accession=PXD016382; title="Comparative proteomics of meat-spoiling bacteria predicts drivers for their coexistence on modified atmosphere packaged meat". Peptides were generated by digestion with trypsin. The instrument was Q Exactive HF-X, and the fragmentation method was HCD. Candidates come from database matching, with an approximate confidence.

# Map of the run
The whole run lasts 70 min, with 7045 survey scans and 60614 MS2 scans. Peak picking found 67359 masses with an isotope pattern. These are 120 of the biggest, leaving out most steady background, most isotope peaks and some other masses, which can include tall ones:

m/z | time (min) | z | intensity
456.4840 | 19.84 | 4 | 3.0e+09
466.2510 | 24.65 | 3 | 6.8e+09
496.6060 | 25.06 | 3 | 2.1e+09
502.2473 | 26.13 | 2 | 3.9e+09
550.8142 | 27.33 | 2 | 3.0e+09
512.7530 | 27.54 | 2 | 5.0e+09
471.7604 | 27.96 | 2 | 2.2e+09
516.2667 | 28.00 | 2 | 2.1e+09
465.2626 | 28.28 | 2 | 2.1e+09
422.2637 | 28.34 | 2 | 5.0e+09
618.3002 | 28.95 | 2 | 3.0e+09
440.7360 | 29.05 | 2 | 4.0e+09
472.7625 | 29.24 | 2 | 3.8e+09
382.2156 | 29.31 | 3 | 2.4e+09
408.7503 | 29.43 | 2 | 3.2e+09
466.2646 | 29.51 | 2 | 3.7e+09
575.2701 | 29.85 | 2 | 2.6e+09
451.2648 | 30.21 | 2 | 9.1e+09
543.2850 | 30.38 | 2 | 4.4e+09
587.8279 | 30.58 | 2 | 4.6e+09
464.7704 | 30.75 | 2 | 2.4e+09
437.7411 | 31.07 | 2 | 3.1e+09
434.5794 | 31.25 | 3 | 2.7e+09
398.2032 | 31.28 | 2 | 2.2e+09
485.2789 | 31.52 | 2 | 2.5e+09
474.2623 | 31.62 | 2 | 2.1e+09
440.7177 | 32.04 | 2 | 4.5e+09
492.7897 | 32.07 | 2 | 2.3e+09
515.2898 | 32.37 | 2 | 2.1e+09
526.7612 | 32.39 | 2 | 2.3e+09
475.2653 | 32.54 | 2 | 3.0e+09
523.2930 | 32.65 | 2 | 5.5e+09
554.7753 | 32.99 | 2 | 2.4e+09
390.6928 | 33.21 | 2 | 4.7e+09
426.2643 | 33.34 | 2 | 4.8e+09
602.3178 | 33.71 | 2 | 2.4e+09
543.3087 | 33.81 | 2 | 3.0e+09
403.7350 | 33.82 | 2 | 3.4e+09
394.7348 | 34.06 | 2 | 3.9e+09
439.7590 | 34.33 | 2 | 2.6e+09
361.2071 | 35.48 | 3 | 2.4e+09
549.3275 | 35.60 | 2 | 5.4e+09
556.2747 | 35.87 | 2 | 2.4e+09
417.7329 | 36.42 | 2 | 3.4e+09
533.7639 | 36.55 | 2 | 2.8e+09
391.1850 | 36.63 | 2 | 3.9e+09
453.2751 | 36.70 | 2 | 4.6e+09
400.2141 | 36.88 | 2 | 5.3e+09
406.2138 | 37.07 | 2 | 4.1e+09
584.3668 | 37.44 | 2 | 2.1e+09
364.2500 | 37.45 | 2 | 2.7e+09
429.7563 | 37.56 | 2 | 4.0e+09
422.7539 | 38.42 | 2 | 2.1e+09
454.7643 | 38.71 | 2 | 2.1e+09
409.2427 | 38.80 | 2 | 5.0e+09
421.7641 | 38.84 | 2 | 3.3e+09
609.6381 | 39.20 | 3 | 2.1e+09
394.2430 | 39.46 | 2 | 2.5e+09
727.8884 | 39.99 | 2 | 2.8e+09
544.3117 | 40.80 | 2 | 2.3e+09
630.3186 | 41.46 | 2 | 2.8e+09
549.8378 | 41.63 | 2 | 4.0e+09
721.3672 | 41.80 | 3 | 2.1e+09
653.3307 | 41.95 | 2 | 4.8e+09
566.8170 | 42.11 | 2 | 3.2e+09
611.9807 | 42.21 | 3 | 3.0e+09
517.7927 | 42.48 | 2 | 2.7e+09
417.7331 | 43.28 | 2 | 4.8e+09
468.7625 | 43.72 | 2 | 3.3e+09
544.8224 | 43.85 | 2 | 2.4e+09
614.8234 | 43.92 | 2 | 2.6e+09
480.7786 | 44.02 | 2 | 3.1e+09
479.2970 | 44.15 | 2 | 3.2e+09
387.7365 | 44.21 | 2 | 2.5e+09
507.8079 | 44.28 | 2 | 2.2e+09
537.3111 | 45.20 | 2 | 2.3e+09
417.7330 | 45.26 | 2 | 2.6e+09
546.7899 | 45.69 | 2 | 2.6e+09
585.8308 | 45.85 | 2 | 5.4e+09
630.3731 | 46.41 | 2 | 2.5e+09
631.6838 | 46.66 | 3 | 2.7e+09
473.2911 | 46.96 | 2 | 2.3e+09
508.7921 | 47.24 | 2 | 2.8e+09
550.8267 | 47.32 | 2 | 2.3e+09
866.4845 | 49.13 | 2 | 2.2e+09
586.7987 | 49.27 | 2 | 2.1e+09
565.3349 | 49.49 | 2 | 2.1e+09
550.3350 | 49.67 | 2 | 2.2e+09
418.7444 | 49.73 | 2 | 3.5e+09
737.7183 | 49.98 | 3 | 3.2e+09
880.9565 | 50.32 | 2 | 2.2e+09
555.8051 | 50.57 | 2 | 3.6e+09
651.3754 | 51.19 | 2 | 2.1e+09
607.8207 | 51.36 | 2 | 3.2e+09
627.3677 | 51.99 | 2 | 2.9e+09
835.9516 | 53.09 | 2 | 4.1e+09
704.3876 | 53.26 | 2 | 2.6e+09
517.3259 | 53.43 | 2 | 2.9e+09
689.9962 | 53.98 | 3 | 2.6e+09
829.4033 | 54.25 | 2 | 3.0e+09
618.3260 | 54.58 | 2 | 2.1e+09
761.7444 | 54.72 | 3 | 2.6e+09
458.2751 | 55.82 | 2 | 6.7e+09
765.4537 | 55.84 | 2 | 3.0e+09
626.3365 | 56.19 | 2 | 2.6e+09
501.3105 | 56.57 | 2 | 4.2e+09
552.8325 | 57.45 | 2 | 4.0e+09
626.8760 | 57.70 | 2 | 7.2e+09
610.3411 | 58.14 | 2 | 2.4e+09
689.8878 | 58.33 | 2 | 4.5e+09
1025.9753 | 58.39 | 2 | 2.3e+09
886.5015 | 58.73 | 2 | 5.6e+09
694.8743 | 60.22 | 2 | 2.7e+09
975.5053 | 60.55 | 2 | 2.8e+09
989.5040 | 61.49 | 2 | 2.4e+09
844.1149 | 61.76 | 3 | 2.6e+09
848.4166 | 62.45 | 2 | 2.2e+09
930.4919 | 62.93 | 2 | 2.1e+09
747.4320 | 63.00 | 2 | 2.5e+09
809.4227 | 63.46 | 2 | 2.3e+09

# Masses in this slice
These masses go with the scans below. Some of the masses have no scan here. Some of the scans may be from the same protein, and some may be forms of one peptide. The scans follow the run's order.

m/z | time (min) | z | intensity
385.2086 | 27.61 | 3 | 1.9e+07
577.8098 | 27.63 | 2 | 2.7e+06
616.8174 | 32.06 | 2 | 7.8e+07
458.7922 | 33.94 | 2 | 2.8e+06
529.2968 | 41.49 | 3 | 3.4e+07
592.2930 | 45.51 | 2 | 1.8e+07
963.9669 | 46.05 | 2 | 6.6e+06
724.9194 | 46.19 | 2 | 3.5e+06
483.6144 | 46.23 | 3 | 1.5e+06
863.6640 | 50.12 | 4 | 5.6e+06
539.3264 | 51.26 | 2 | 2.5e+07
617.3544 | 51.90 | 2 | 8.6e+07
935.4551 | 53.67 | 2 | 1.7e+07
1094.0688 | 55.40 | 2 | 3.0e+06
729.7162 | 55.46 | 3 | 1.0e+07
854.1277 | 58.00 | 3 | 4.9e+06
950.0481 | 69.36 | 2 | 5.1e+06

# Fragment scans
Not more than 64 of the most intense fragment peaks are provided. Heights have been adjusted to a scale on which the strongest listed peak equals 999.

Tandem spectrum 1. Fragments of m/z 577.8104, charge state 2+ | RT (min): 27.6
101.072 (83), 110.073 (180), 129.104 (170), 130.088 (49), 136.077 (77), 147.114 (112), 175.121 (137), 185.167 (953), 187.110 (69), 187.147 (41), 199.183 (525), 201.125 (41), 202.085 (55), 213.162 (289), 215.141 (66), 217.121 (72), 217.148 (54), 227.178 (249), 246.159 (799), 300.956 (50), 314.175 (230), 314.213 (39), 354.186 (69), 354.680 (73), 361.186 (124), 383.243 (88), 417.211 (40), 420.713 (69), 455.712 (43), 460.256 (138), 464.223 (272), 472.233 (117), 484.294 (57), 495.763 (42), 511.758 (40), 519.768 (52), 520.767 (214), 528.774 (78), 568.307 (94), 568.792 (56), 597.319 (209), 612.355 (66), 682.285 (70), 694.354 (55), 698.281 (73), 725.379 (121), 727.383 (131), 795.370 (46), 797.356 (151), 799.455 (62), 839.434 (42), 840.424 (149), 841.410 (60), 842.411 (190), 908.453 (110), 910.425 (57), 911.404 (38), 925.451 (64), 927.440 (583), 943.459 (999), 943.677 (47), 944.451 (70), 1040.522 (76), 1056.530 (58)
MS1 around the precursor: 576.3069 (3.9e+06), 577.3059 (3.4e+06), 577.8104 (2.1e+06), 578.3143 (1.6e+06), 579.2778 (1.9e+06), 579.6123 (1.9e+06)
Best match: ILSDQHVDAR isolated at M+1
Assignment confidence: very strong, 99%
Protein: Na+/H+ antiporter (C122C_0516, A0A9Q3SZR2)
Labelled peaks: immonium Q at 101.07, immonium H at 110.07, y1 at 175.12, a2 at 199.18, int. LS at 201.13, b2 at 227.18, y2 at 246.16, b3 at 314.21, y6-H2O(2+) at 354.19, y6-NH3(2+) at 354.68, y3 at 361.19, y7(2+) at 420.71, y8-NH3(2+) at 455.71, y4 at 460.26, y8(2+) at 464.22, y9-H2O(2+) at 511.76, y9(2+) at 520.77, parent-H2O(2+) at 568.31, parent-NH3(2+) at 568.79, y5 at 597.32, b6 at 694.35, y6 at 725.38, b8 at 908.45, y8-NH3 at 910.43, y8 at 927.44, y9 at 1040.52

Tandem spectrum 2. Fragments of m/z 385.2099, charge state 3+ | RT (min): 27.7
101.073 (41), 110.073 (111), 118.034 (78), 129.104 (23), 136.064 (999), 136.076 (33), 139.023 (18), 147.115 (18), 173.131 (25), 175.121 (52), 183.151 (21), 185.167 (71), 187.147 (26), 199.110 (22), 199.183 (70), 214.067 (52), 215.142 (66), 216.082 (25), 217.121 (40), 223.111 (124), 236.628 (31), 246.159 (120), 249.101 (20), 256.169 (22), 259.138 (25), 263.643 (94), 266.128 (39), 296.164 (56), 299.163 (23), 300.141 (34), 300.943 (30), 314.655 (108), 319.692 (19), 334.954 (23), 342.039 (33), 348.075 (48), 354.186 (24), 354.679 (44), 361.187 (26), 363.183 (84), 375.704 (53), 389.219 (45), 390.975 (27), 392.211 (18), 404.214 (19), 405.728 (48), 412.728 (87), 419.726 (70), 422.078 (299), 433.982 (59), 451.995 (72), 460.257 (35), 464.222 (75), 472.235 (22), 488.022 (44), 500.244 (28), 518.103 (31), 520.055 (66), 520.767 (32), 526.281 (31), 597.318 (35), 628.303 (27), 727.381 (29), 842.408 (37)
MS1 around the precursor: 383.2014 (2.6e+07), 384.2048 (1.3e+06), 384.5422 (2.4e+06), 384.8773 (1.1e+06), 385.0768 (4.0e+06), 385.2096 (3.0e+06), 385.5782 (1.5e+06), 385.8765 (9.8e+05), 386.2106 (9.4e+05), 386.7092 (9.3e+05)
Best match: ILSDQHVDAR
Assignment confidence: very strong, 99%
Protein: Na+/H+ antiporter (C122C_0516, A0A9Q3SZR2)
Labelled peaks: immonium Q at 101.07, immonium H at 110.07, y1 at 175.12, a2 at 199.18, y2 at 246.16, y5(2+) at 299.16, y6-H2O(2+) at 354.19, y6-NH3(2+) at 354.68, y3 at 361.19, y4 at 460.26, y8(2+) at 464.22, y9(2+) at 520.77, y5 at 597.32

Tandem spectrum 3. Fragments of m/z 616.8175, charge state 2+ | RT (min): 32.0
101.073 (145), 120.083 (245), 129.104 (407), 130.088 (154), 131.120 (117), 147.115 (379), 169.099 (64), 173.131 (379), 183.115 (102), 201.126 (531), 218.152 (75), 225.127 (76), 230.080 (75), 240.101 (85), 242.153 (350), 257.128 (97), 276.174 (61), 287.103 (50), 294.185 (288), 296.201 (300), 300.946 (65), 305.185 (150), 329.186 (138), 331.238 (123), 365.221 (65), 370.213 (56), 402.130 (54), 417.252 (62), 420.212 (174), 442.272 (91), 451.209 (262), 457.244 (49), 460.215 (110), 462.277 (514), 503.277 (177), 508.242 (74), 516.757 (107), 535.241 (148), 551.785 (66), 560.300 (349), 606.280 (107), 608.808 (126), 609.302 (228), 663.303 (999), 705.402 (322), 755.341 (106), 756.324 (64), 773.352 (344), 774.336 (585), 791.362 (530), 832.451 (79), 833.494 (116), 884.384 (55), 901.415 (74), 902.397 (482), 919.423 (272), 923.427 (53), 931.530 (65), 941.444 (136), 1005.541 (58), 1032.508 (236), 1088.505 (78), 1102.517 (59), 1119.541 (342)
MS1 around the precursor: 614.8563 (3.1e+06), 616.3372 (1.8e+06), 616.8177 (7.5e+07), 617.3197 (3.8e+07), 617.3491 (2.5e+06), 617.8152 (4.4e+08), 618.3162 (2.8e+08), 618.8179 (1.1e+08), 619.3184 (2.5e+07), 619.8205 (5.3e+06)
Best match: ISLQQGADDSAK
Assignment confidence: very strong, 99%
Protein: FIG004454: RNA binding protein (yhbY, A0A9Q3XTK9)
Labelled peaks: immonium Q at 101.07, y1-H2O at 129.10, y1-NH3 at 130.09, y1 at 147.12, a2 at 173.13, b2-H2O at 183.12, b2 at 201.13, y2 at 218.15, int. LQ at 242.15, int. QQ at 257.13, b3-H2O at 296.20, y3 at 305.19, int. SLQ at 329.19, int. LQQ at 370.21, y4 at 420.21, b4 at 442.27, y9-H2O(2+) at 451.21, int. SLQQ at 457.24, y9(2+) at 460.22, y10-NH3(2+) at 508.24, y10(2+) at 516.76, y5 at 535.24, y6 at 606.28, y7 at 663.30, y8-H2O at 773.35, y8-NH3 at 774.34, y8 at 791.36, y9-H2O at 901.42, y9-NH3 at 902.40, y9 at 919.42, y10 at 1032.51, y11-NH3 at 1102.52, y11 at 1119.54

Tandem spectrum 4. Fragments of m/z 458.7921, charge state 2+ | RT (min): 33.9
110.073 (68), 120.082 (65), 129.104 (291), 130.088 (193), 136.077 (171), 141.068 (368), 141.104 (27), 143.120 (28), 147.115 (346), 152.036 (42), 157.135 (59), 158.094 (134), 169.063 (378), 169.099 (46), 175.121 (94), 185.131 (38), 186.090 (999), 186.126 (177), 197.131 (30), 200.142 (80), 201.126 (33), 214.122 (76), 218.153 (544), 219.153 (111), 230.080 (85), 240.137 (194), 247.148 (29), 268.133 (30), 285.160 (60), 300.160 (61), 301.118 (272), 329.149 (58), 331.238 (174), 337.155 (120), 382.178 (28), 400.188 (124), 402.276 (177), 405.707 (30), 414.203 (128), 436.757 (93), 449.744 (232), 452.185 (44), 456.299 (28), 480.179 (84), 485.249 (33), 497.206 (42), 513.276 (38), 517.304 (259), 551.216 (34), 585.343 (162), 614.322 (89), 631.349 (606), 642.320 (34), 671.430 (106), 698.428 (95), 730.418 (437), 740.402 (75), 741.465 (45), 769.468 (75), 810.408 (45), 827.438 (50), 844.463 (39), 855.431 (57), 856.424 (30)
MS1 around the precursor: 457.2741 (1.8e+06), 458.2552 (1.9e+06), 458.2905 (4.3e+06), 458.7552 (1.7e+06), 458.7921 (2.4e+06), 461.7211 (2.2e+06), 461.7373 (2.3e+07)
Best match: RISVELAK isolated at M+1
Assignment confidence: strong, 95%
Protein: FIG004454: RNA binding protein (yhbY, A0A9Q3XTK9)
Labelled peaks: y1-H2O at 129.10, y1-NH3 at 130.09, y1 at 147.12, y2-H2O at 200.14, y2-NH3 at 201.13, y2 at 218.15, y2 M+1 at 219.15, y3 at 331.24, b4 at 456.30, b5 at 585.34, b6 at 698.43, y7-H2O at 741.47, b7 at 769.47

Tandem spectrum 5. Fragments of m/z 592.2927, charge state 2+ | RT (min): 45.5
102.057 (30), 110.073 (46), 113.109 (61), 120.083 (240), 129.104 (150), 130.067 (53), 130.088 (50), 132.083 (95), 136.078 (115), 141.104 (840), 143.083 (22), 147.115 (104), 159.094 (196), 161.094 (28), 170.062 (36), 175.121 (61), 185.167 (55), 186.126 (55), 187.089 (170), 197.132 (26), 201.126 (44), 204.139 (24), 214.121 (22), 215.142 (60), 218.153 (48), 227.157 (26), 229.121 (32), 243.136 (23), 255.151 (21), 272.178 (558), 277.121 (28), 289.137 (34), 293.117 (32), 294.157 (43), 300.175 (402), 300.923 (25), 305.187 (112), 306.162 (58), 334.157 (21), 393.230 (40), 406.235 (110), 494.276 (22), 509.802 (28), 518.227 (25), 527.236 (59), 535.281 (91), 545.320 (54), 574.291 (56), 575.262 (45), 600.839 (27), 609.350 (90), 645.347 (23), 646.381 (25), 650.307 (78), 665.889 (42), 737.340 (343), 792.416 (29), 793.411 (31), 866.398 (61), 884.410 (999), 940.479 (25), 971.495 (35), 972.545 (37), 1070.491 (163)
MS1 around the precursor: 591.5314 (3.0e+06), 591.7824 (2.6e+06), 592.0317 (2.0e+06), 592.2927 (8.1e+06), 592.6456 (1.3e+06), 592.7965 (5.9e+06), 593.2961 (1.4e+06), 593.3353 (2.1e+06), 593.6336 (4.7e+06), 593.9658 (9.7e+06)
Best match: IWFSDETSAK
Assignment confidence: very strong, 99%
Protein: Na+/H+ antiporter (C122C_0516, A0A9Q3SZR2)
Labelled peaks: immonium E at 102.06, immonium F at 120.08, y1-H2O at 129.10, y1-NH3 at 130.09, y1 at 147.12, immonium W at 159.09, y2-NH3 at 201.13, y2 at 218.15, a2 at 272.18, b2 at 300.18, y3 at 305.19, int. WF-CO at 306.16, int. WF at 334.16, y4 at 406.24, y9-NH3(2+) at 527.24, y5 at 535.28, y6 at 650.31, y7 at 737.34, y8-H2O at 866.40, y8 at 884.41, y9 at 1070.49

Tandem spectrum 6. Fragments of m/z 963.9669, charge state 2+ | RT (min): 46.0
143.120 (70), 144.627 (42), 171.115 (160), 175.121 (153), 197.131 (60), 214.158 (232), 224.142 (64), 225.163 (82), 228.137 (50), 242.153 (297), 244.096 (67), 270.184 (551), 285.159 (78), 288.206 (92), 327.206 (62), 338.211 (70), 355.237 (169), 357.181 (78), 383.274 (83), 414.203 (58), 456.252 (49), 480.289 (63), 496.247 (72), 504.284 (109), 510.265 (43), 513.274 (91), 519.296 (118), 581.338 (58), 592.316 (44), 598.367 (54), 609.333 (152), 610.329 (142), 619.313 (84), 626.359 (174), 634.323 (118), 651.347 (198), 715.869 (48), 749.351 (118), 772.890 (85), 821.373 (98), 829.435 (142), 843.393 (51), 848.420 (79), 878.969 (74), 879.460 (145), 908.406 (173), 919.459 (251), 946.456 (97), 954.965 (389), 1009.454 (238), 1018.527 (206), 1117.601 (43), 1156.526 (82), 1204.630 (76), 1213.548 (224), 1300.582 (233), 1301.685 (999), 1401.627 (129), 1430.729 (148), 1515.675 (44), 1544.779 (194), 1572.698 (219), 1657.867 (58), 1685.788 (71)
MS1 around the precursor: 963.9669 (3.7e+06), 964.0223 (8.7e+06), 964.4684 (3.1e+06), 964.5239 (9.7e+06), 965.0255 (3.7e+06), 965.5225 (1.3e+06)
Best match: QLIGNTSGFTSSDDSELR
Assignment confidence: very strong, 99%
Protein: Na+/H+ antiporter (C122C_0516, A0A9Q3SZR2)
Labelled peaks: y1 at 175.12, a2 at 214.16, b2-H2O at 224.14, b2 at 242.15, int. IGN at 285.16, y2 at 288.21, b3-NH3 at 338.21, b3 at 355.24, y4 at 504.28, b6-NH3 at 610.33, y5 at 619.31, y7 at 821.37, y16(2+) at 843.39, y8 at 908.41, parent-H2O(2+) at 954.97, y9 at 1009.45, y10 at 1156.53, y11 at 1213.55, y12 at 1300.58, y13 at 1401.63, y14 at 1515.68, y15 at 1572.70, y16 at 1685.79
Likely interfering peptide: GIVLNEPSVVAVDDKTDR [z=2] - b2 at 171.12, b3 at 270.18, y4 at 519.30, b6 at 626.36, y5 at 634.32, y6 at 749.35, y7 at 848.42, y8 at 919.46, y9 at 1018.53, y10 at 1117.60, y11 at 1204.63, y12 at 1301.69, y13 at 1430.73, y14 at 1544.78, y15 at 1657.87

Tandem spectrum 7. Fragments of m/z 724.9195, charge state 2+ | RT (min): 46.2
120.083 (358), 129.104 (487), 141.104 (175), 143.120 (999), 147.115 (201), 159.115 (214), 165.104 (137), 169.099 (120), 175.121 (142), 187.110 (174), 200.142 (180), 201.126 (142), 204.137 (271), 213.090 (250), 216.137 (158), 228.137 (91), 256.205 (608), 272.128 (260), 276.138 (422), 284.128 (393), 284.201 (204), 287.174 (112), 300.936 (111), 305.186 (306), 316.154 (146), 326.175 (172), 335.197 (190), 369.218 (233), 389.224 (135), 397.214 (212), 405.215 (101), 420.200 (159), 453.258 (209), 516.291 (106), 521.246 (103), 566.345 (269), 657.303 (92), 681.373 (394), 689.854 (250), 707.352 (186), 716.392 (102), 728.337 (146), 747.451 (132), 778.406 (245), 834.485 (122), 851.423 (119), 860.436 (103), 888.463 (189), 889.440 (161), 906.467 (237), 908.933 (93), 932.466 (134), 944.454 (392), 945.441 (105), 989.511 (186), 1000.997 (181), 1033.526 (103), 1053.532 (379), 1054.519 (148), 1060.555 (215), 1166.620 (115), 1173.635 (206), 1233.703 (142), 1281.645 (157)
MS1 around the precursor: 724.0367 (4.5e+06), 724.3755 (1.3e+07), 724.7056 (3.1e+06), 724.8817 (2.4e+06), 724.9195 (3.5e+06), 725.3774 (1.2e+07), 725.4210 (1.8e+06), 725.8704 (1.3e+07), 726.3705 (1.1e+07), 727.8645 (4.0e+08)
Best match: SKANTLSPIFSVGK
Assignment confidence: strong, 90%
Protein: FIG004454: RNA binding protein (yhbY, A0A9Q3XTK9)
Labelled peaks: immonium F at 120.08, y1-H2O at 129.10, y1 at 147.12, y2-NH3 at 187.11, y2 at 204.14, b2 at 216.14, b3 at 287.17, y7 at 747.45, y8 at 834.49, y12 at 1233.70
Likely interfering peptide: APDLFQSNEISTK [z=2] - b2 at 169.10, b3 at 284.13, y3 at 335.20, b4 at 397.21, y7 at 778.41, y8 at 906.47, y9 at 1053.53, y10 at 1166.62, y11 at 1281.65

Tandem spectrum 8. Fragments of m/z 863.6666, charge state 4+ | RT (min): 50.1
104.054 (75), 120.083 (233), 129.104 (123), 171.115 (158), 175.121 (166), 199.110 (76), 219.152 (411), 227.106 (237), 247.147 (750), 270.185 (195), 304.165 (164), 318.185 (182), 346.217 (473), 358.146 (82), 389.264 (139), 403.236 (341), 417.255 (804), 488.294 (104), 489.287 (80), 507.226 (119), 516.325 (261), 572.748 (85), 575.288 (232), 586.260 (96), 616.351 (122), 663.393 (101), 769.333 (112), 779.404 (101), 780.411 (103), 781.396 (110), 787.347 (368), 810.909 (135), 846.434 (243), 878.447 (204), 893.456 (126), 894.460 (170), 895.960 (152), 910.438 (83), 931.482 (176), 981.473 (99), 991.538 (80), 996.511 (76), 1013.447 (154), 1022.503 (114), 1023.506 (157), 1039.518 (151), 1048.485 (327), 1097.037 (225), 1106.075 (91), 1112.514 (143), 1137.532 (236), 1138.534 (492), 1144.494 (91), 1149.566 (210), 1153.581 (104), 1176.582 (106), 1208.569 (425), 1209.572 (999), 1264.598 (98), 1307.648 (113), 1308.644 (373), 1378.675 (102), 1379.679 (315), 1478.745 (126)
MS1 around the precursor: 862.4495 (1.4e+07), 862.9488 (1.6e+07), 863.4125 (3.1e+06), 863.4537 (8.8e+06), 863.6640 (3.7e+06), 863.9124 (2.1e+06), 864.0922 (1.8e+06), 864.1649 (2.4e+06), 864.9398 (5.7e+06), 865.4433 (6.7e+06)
Best match: SAHDFTQPEMLDSEAVATETIKPEMTESQAR isolated at M+2
Assignment confidence: strong, 90%
Protein: Na+/H+ antiporter (C122C_0516, A0A9Q3SZR2)
Labelled peaks: immonium M at 104.05, immonium F at 120.08, y1 at 175.12, int. PEM at 358.15, b9(2+) at 507.23, b10(2+) at 572.75, int. PEMLD at 586.26, b7-H2O at 769.33, b7 at 787.35, y14(2+) at 810.91, y15(2+) at 846.43, y16(2+) at 895.96, y17(2+) at 931.48, b9 at 1013.45, y19(2+) at 1039.52, y9 at 1048.49, y20(2+) at 1097.04, b21(2+) at 1137.53, b10 at 1144.49, y21(2+) at 1153.58, y10 at 1176.58

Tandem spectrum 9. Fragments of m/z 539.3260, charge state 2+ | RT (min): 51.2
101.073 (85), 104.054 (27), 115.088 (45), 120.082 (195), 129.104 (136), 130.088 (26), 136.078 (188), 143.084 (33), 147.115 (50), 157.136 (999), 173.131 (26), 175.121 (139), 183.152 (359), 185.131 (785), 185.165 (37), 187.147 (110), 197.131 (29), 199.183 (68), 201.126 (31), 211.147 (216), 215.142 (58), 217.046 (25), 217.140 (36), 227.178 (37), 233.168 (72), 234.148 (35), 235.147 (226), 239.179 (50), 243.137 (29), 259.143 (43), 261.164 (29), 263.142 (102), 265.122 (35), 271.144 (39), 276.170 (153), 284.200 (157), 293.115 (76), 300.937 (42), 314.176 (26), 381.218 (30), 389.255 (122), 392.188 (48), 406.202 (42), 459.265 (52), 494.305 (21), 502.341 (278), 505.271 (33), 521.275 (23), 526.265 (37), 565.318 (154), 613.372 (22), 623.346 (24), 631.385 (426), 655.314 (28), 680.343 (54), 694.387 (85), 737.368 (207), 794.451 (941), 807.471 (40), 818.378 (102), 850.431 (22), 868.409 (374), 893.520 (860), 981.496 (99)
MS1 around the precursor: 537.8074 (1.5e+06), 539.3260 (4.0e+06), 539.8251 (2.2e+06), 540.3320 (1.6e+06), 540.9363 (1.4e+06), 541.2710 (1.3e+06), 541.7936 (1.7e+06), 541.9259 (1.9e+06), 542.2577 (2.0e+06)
Best match: AIVYELITR
Assignment confidence: very strong, 99%
Protein: Na+/H+ antiporter (C122C_0516, A0A9Q3SZR2)
Labelled peaks: immonium Y at 136.08, a2 at 157.14, y1 at 175.12, b2 at 185.13, int. IT-CO at 187.15, int. IT-H2O at 197.13, int. LI-CO at 199.18, int. IT at 215.14, int. LI at 227.18, int. VY-CO at 235.15, int. EL at 243.14, y2-NH3 at 259.14, int. VY at 263.14, int. YE-CO at 265.12, y2 at 276.17, b3 at 284.20, int. YE at 293.12, y3 at 389.26, int. VYE at 392.19, int. YEL at 406.20, y4 at 502.34, int. IVYE at 505.27, y5-H2O at 613.37, y5 at 631.39, y6 at 794.45, y7 at 893.52

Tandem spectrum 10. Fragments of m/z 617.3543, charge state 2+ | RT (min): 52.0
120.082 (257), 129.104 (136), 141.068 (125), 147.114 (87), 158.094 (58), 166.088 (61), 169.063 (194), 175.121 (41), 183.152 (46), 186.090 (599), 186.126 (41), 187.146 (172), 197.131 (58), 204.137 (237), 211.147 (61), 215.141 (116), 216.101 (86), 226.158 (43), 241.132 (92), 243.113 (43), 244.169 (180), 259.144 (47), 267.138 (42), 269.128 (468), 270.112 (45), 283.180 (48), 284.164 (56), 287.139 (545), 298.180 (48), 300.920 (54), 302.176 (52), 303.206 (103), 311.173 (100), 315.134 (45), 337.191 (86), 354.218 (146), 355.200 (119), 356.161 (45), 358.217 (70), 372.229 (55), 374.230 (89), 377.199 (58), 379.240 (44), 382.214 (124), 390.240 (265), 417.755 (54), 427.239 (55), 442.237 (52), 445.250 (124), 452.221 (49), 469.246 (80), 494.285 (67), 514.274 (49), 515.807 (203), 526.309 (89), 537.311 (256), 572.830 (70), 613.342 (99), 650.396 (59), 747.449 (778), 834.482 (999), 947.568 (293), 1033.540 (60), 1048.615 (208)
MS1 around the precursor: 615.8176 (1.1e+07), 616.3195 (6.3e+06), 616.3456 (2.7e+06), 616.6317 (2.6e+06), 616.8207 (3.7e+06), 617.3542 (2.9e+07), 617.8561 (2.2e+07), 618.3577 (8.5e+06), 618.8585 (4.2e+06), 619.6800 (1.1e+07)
Compared with scan 7, this peptide measures about 215.13 Da lighter. Shared peaks include that scan's y1, y2, y7 and y8.
Best match: ANTLSPIFSVGK
Assignment confidence: very strong, 99%
Protein: FIG004454: RNA binding protein (yhbY, A0A9Q3XTK9)
Labelled peaks: immonium F at 120.08, y1-H2O at 129.10, y1 at 147.11, a2 at 158.09, b2-NH3 at 169.06, int. PI-CO at 183.15, b2 at 186.09, y2-H2O at 186.13, int. TL-CO at 187.15, int. TL-H2O at 197.13, y2 at 204.14, int. PI at 211.15, int. TL at 215.14, int. NT at 216.10, a3 at 259.14, b3-H2O at 269.13, b3-NH3 at 270.11, int. TLS-H2O at 284.16, b3 at 287.14, int. LSP at 298.18, int. TLS at 302.18, y3 at 303.21, int. PIF at 358.22, y4-H2O at 372.23, y7(2+) at 374.23, b4-H2O at 382.21, y4 at 390.24, int. SPIF at 445.25, b5-H2O at 469.25, y10-H2O(2+) at 515.81, y5 at 537.31, y11-H2O(2+) at 572.83, y6 at 650.40, y7 at 747.45, y8 at 834.48, y9 at 947.57, y10 at 1048.62

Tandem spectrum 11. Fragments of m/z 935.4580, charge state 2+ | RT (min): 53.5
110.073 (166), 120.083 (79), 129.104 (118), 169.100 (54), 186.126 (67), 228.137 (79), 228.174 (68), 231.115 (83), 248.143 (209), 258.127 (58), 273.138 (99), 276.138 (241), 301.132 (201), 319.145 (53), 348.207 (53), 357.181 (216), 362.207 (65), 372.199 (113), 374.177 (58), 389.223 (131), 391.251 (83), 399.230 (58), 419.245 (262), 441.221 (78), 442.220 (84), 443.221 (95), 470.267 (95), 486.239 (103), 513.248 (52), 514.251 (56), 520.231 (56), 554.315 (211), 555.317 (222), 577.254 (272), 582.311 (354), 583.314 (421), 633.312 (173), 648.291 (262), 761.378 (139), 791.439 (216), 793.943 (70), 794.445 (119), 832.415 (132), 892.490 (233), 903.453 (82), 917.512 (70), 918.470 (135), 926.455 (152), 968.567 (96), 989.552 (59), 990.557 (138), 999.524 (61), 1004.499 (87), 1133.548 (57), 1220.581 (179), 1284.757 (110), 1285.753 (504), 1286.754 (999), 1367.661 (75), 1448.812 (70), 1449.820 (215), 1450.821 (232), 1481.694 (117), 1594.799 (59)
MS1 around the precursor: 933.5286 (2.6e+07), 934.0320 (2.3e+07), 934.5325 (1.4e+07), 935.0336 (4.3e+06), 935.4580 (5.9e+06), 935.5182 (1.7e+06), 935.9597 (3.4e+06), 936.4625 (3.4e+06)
Best match: QFINFSETAALAGKDEE
Assignment confidence: very strong, 99%
Protein: Na+/H+ antiporter (C122C_0516, A0A9Q3SZR2)
Labelled peaks: immonium F at 120.08, a2 at 248.14, b2-H2O at 258.13, b2 at 276.14, b3-NH3 at 372.20, b3 at 389.22, y9-H2O(2+) at 443.22, b4-NH3 at 486.24, y4 at 520.23, y5 at 577.25, b5-NH3 at 633.31, y6 at 648.29, y7 at 761.38, y8 at 832.42, y9 at 903.45, parent-H2O(2+) at 926.46, y10 at 1004.50, y11 at 1133.55, y12 at 1220.58, y13 at 1367.66, y14 at 1481.69

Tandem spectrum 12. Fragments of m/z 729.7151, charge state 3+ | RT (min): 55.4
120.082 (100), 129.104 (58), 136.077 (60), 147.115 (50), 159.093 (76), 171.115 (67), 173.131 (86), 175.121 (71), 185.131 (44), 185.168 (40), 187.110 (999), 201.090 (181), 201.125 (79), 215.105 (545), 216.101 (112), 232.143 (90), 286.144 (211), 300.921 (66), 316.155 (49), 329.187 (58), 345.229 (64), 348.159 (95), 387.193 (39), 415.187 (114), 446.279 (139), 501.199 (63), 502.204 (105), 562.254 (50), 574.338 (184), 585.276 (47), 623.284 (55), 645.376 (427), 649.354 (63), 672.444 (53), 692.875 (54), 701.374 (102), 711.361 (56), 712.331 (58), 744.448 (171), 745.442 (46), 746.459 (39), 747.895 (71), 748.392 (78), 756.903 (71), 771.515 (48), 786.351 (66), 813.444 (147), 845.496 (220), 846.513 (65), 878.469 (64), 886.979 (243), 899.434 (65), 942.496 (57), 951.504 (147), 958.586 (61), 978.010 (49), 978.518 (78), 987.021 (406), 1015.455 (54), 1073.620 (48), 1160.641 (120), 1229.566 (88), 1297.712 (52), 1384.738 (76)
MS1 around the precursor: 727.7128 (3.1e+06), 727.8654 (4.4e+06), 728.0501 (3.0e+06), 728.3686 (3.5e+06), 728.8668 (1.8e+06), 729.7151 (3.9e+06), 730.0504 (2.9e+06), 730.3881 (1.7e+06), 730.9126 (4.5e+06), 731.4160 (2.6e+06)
Best match: DVAEFIQSHSDITVAQTIGR
Assignment confidence: very strong, 99%
Protein: FIG004454: RNA binding protein (yhbY, A0A9Q3XTK9)
Labelled peaks: immonium F at 120.08, int. VA at 171.12, int. TV-CO at 173.13, y1 at 175.12, a2 at 187.11, int. AE at 201.09, int. TV at 201.13, b2 at 215.11, int. QS at 216.10, y2 at 232.14, b3 at 286.14, int. SDI at 316.16, int. IQS at 329.19, y3 at 345.23, int. AEF at 348.16, a4 at 387.19, b4 at 415.19, y4 at 446.28, b5 at 562.25, y5 at 574.34, y6 at 645.38, y12(2+) at 649.35, y13(2+) at 692.88, y7 at 744.45, y14-H2O(2+) at 747.90, y14-NH3(2+) at 748.39, y14(2+) at 756.90, y15(2+) at 813.44, y8 at 845.50, y16-NH3(2+) at 878.47, y16(2+) at 886.98, y17-H2O(2+) at 942.50, y17(2+) at 951.50, y9 at 958.59, y18-H2O(2+) at 978.01, y18-H2O(2+) M+1 at 978.52, y18(2+) at 987.02, y11 at 1160.64, b11 at 1229.57, y12 at 1297.71, y13 at 1384.74

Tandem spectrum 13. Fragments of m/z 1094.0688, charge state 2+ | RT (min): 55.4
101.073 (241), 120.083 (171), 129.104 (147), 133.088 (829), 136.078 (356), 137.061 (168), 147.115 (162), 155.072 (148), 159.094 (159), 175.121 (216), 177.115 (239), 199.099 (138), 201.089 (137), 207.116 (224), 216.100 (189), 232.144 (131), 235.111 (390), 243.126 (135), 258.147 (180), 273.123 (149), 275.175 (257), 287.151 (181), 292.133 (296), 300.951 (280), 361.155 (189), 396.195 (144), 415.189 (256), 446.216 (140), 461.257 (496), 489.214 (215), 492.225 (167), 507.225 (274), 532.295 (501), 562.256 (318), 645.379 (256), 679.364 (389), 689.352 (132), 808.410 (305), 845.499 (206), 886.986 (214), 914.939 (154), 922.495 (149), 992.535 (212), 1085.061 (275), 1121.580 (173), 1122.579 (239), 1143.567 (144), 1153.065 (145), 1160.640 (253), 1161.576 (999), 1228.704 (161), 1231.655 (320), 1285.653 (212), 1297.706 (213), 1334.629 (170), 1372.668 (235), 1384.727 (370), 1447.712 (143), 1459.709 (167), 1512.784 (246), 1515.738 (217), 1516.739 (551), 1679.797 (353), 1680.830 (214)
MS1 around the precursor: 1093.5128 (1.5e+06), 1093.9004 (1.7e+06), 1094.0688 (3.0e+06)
Same neutral mass as scan 12, in a different charge state and at about the same time. Recurring here: scan 12's y1, y2, y6, y8, y11, y12, y13 and y16(2+).
Best match: DVAEFIQSHSDITVAQTIGR
Assignment confidence: very strong, 99%
Protein: FIG004454: RNA binding protein (yhbY, A0A9Q3XTK9)
Labelled peaks: immonium Q at 101.07, immonium F at 120.08, y1 at 175.12, y2 at 232.14, a3 at 258.15, b4 at 415.19, b5 at 562.26, y6 at 645.38, y8 at 845.50, y16(2+) at 886.99, parent-H2O(2+) at 1085.06, y11 at 1160.64, y12 at 1297.71, y13 at 1384.73, y14 at 1512.78
Likely interfering peptide: YAGSQYGSSYEALEFAWQK [z=2] - y1 at 147.12, b2 at 235.11, y2 at 275.18, b3 at 292.13, y3 at 461.26, b5 at 507.23, y4 at 532.30, y5 at 679.36, y6 at 808.41, y8 at 992.54, y9 at 1121.58, y13 at 1515.74

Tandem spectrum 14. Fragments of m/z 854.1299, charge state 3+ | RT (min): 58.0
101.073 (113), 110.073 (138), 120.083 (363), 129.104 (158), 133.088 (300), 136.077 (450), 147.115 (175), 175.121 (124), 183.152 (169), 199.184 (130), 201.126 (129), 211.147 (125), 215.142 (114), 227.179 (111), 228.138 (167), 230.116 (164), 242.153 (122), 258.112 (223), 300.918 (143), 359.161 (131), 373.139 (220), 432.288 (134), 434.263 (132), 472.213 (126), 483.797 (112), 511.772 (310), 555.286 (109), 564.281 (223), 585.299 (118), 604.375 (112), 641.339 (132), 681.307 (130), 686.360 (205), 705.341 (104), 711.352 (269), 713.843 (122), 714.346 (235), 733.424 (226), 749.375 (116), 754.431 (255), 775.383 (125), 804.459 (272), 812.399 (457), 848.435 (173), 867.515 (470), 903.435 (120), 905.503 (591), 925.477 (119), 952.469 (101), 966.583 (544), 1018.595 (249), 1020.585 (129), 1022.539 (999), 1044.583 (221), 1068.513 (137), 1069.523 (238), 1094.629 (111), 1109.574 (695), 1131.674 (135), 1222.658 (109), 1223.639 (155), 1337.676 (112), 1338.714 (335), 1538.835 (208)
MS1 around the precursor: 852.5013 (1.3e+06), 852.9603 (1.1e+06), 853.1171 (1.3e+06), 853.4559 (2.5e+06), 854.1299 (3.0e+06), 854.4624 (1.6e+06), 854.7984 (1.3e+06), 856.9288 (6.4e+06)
Best match: DRLQQLLVQEDISPLTFSSQSR
Assignment confidence: very strong, 99%
Protein: Na+/H+ antiporter (C122C_0516, A0A9Q3SZR2)
Labelled peaks: immonium Q at 101.07, immonium F at 120.08, y1 at 175.12, int. PL-CO at 183.15, int. LL-CO at 199.18, int. IS at 201.13, int. PL at 211.15, int. LT at 215.14, int. LL at 227.18, int. VQ at 228.14, int. QE-CO at 230.12, int. LQ at 242.15, int. QE at 258.11, int. QED at 373.14, b7(2+) at 434.26, int. VQED at 472.21, b8(2+) at 483.80, y9(2+) at 511.77, y10(2+) at 555.29, y5 at 564.28, b5 at 641.34, y6 at 711.35, b6 at 754.43, y7 at 812.40, b7 at 867.52, y8 at 925.48, b8 at 966.58, y9 at 1022.54, y10 at 1109.57, y11 at 1222.66, y12 at 1337.68, b11 at 1338.71, b13 at 1538.84

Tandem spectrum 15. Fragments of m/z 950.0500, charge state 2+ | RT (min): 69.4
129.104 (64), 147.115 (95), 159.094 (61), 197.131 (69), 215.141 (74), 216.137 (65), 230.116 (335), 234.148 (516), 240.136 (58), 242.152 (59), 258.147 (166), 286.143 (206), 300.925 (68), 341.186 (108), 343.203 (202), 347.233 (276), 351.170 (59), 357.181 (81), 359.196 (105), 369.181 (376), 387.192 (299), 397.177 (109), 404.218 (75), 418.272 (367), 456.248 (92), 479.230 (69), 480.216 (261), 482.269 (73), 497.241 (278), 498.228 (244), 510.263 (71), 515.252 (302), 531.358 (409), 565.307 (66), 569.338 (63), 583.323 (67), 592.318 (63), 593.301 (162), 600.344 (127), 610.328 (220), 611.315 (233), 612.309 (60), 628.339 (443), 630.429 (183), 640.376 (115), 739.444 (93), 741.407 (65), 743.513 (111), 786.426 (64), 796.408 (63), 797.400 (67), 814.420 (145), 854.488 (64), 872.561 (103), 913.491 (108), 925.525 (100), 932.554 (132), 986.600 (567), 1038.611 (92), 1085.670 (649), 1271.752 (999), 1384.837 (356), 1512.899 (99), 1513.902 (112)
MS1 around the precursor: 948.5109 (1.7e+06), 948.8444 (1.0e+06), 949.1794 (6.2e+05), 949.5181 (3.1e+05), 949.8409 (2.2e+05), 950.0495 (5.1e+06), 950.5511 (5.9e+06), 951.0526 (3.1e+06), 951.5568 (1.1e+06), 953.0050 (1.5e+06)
Best match: N(deam)GLTQLWVNELVLAISK
Assignment confidence: very strong, 98%
Protein: FIG004454: RNA binding protein (yhbY, A0A9Q3XTK9)
Labelled peaks: y1-H2O at 129.10, y1 at 147.12, immonium W at 159.09, int. LT-H2O at 197.13, int. LT at 215.14, y2-H2O at 216.14, int. TQ at 230.12, y2 at 234.15, int. QL at 242.15, a3 at 258.15, b3 at 286.14, int. LTQ at 343.20, y3 at 347.23, int. NEL at 357.18, a4 at 359.20, b4-H2O at 369.18, b4 at 387.19, y4 at 418.27, int. VNEL at 456.25, b5-H2O at 497.24, b5-NH3 at 498.23, b5 at 515.25, y5 at 531.36, a6 at 600.34, b6-H2O at 610.33, b6-NH3 at 611.32, b6 at 628.34, y6 at 630.43, y7 at 743.51, a7 at 786.43, b7-H2O at 796.41, b7-NH3 at 797.40, b7 at 814.42, y8 at 872.56, b8 at 913.49, y9 at 986.60, y10 at 1085.67, y11 at 1271.75, y12 at 1384.84, y13 at 1512.90, y13 M+1 at 1513.90

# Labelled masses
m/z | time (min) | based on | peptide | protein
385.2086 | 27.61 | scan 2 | ILSDQHVDAR | Na+/H+ antiporter (A0A9Q3SZR2)
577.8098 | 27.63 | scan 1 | ILSDQHVDAR isolated at M+1 | Na+/H+ antiporter (A0A9Q3SZR2)
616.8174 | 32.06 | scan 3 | ISLQQGADDSAK | yhbY
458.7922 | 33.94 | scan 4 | RISVELAK isolated at M+1 | yhbY
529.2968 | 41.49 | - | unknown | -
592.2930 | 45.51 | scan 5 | IWFSDETSAK | Na+/H+ antiporter (A0A9Q3SZR2)
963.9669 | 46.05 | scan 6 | QLIGNTSGFTSSDDSELR | Na+/H+ antiporter (A0A9Q3SZR2)
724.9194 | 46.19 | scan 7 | SKANTLSPIFSVGK | yhbY
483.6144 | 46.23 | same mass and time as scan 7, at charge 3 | SKANTLSPIFSVGK | yhbY
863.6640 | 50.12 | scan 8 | SAHDFTQPEMLDSEAVATETIKPEMTESQAR isolated at M+2 | Na+/H+ antiporter (A0A9Q3SZR2)
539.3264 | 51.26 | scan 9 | AIVYELITR | Na+/H+ antiporter (A0A9Q3SZR2)
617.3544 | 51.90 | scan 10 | ANTLSPIFSVGK | yhbY
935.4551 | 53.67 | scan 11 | QFINFSETAALAGKDEE | Na+/H+ antiporter (A0A9Q3SZR2)
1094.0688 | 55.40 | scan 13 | DVAEFIQSHSDITVAQTIGR | yhbY
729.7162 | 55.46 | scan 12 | DVAEFIQSHSDITVAQTIGR | yhbY
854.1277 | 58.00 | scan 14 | DRLQQLLVQEDISPLTFSSQSR | Na+/H+ antiporter (A0A9Q3SZR2)
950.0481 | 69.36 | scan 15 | N(deam)GLTQLWVNELVLAISK | yhbY

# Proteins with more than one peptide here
- Scans 1, 2, 5, 6, 8, 9, 11 and 14: 7 peptides of Na+/H+ antiporter (C122C_0516, A0A9Q3SZR2). These scans cover residues 254-263, 415-445, 466-474, 485-502, 511-532, 567-576 and 681-697 of its 697 residues.
- Scans 3, 4, 7, 10, 12, 13 and 15: 6 peptides of FIG004454: RNA binding protein (yhbY, A0A9Q3XTK9). These scans cover residues 14-44, 50-81 and 96-103 of its 104 residues.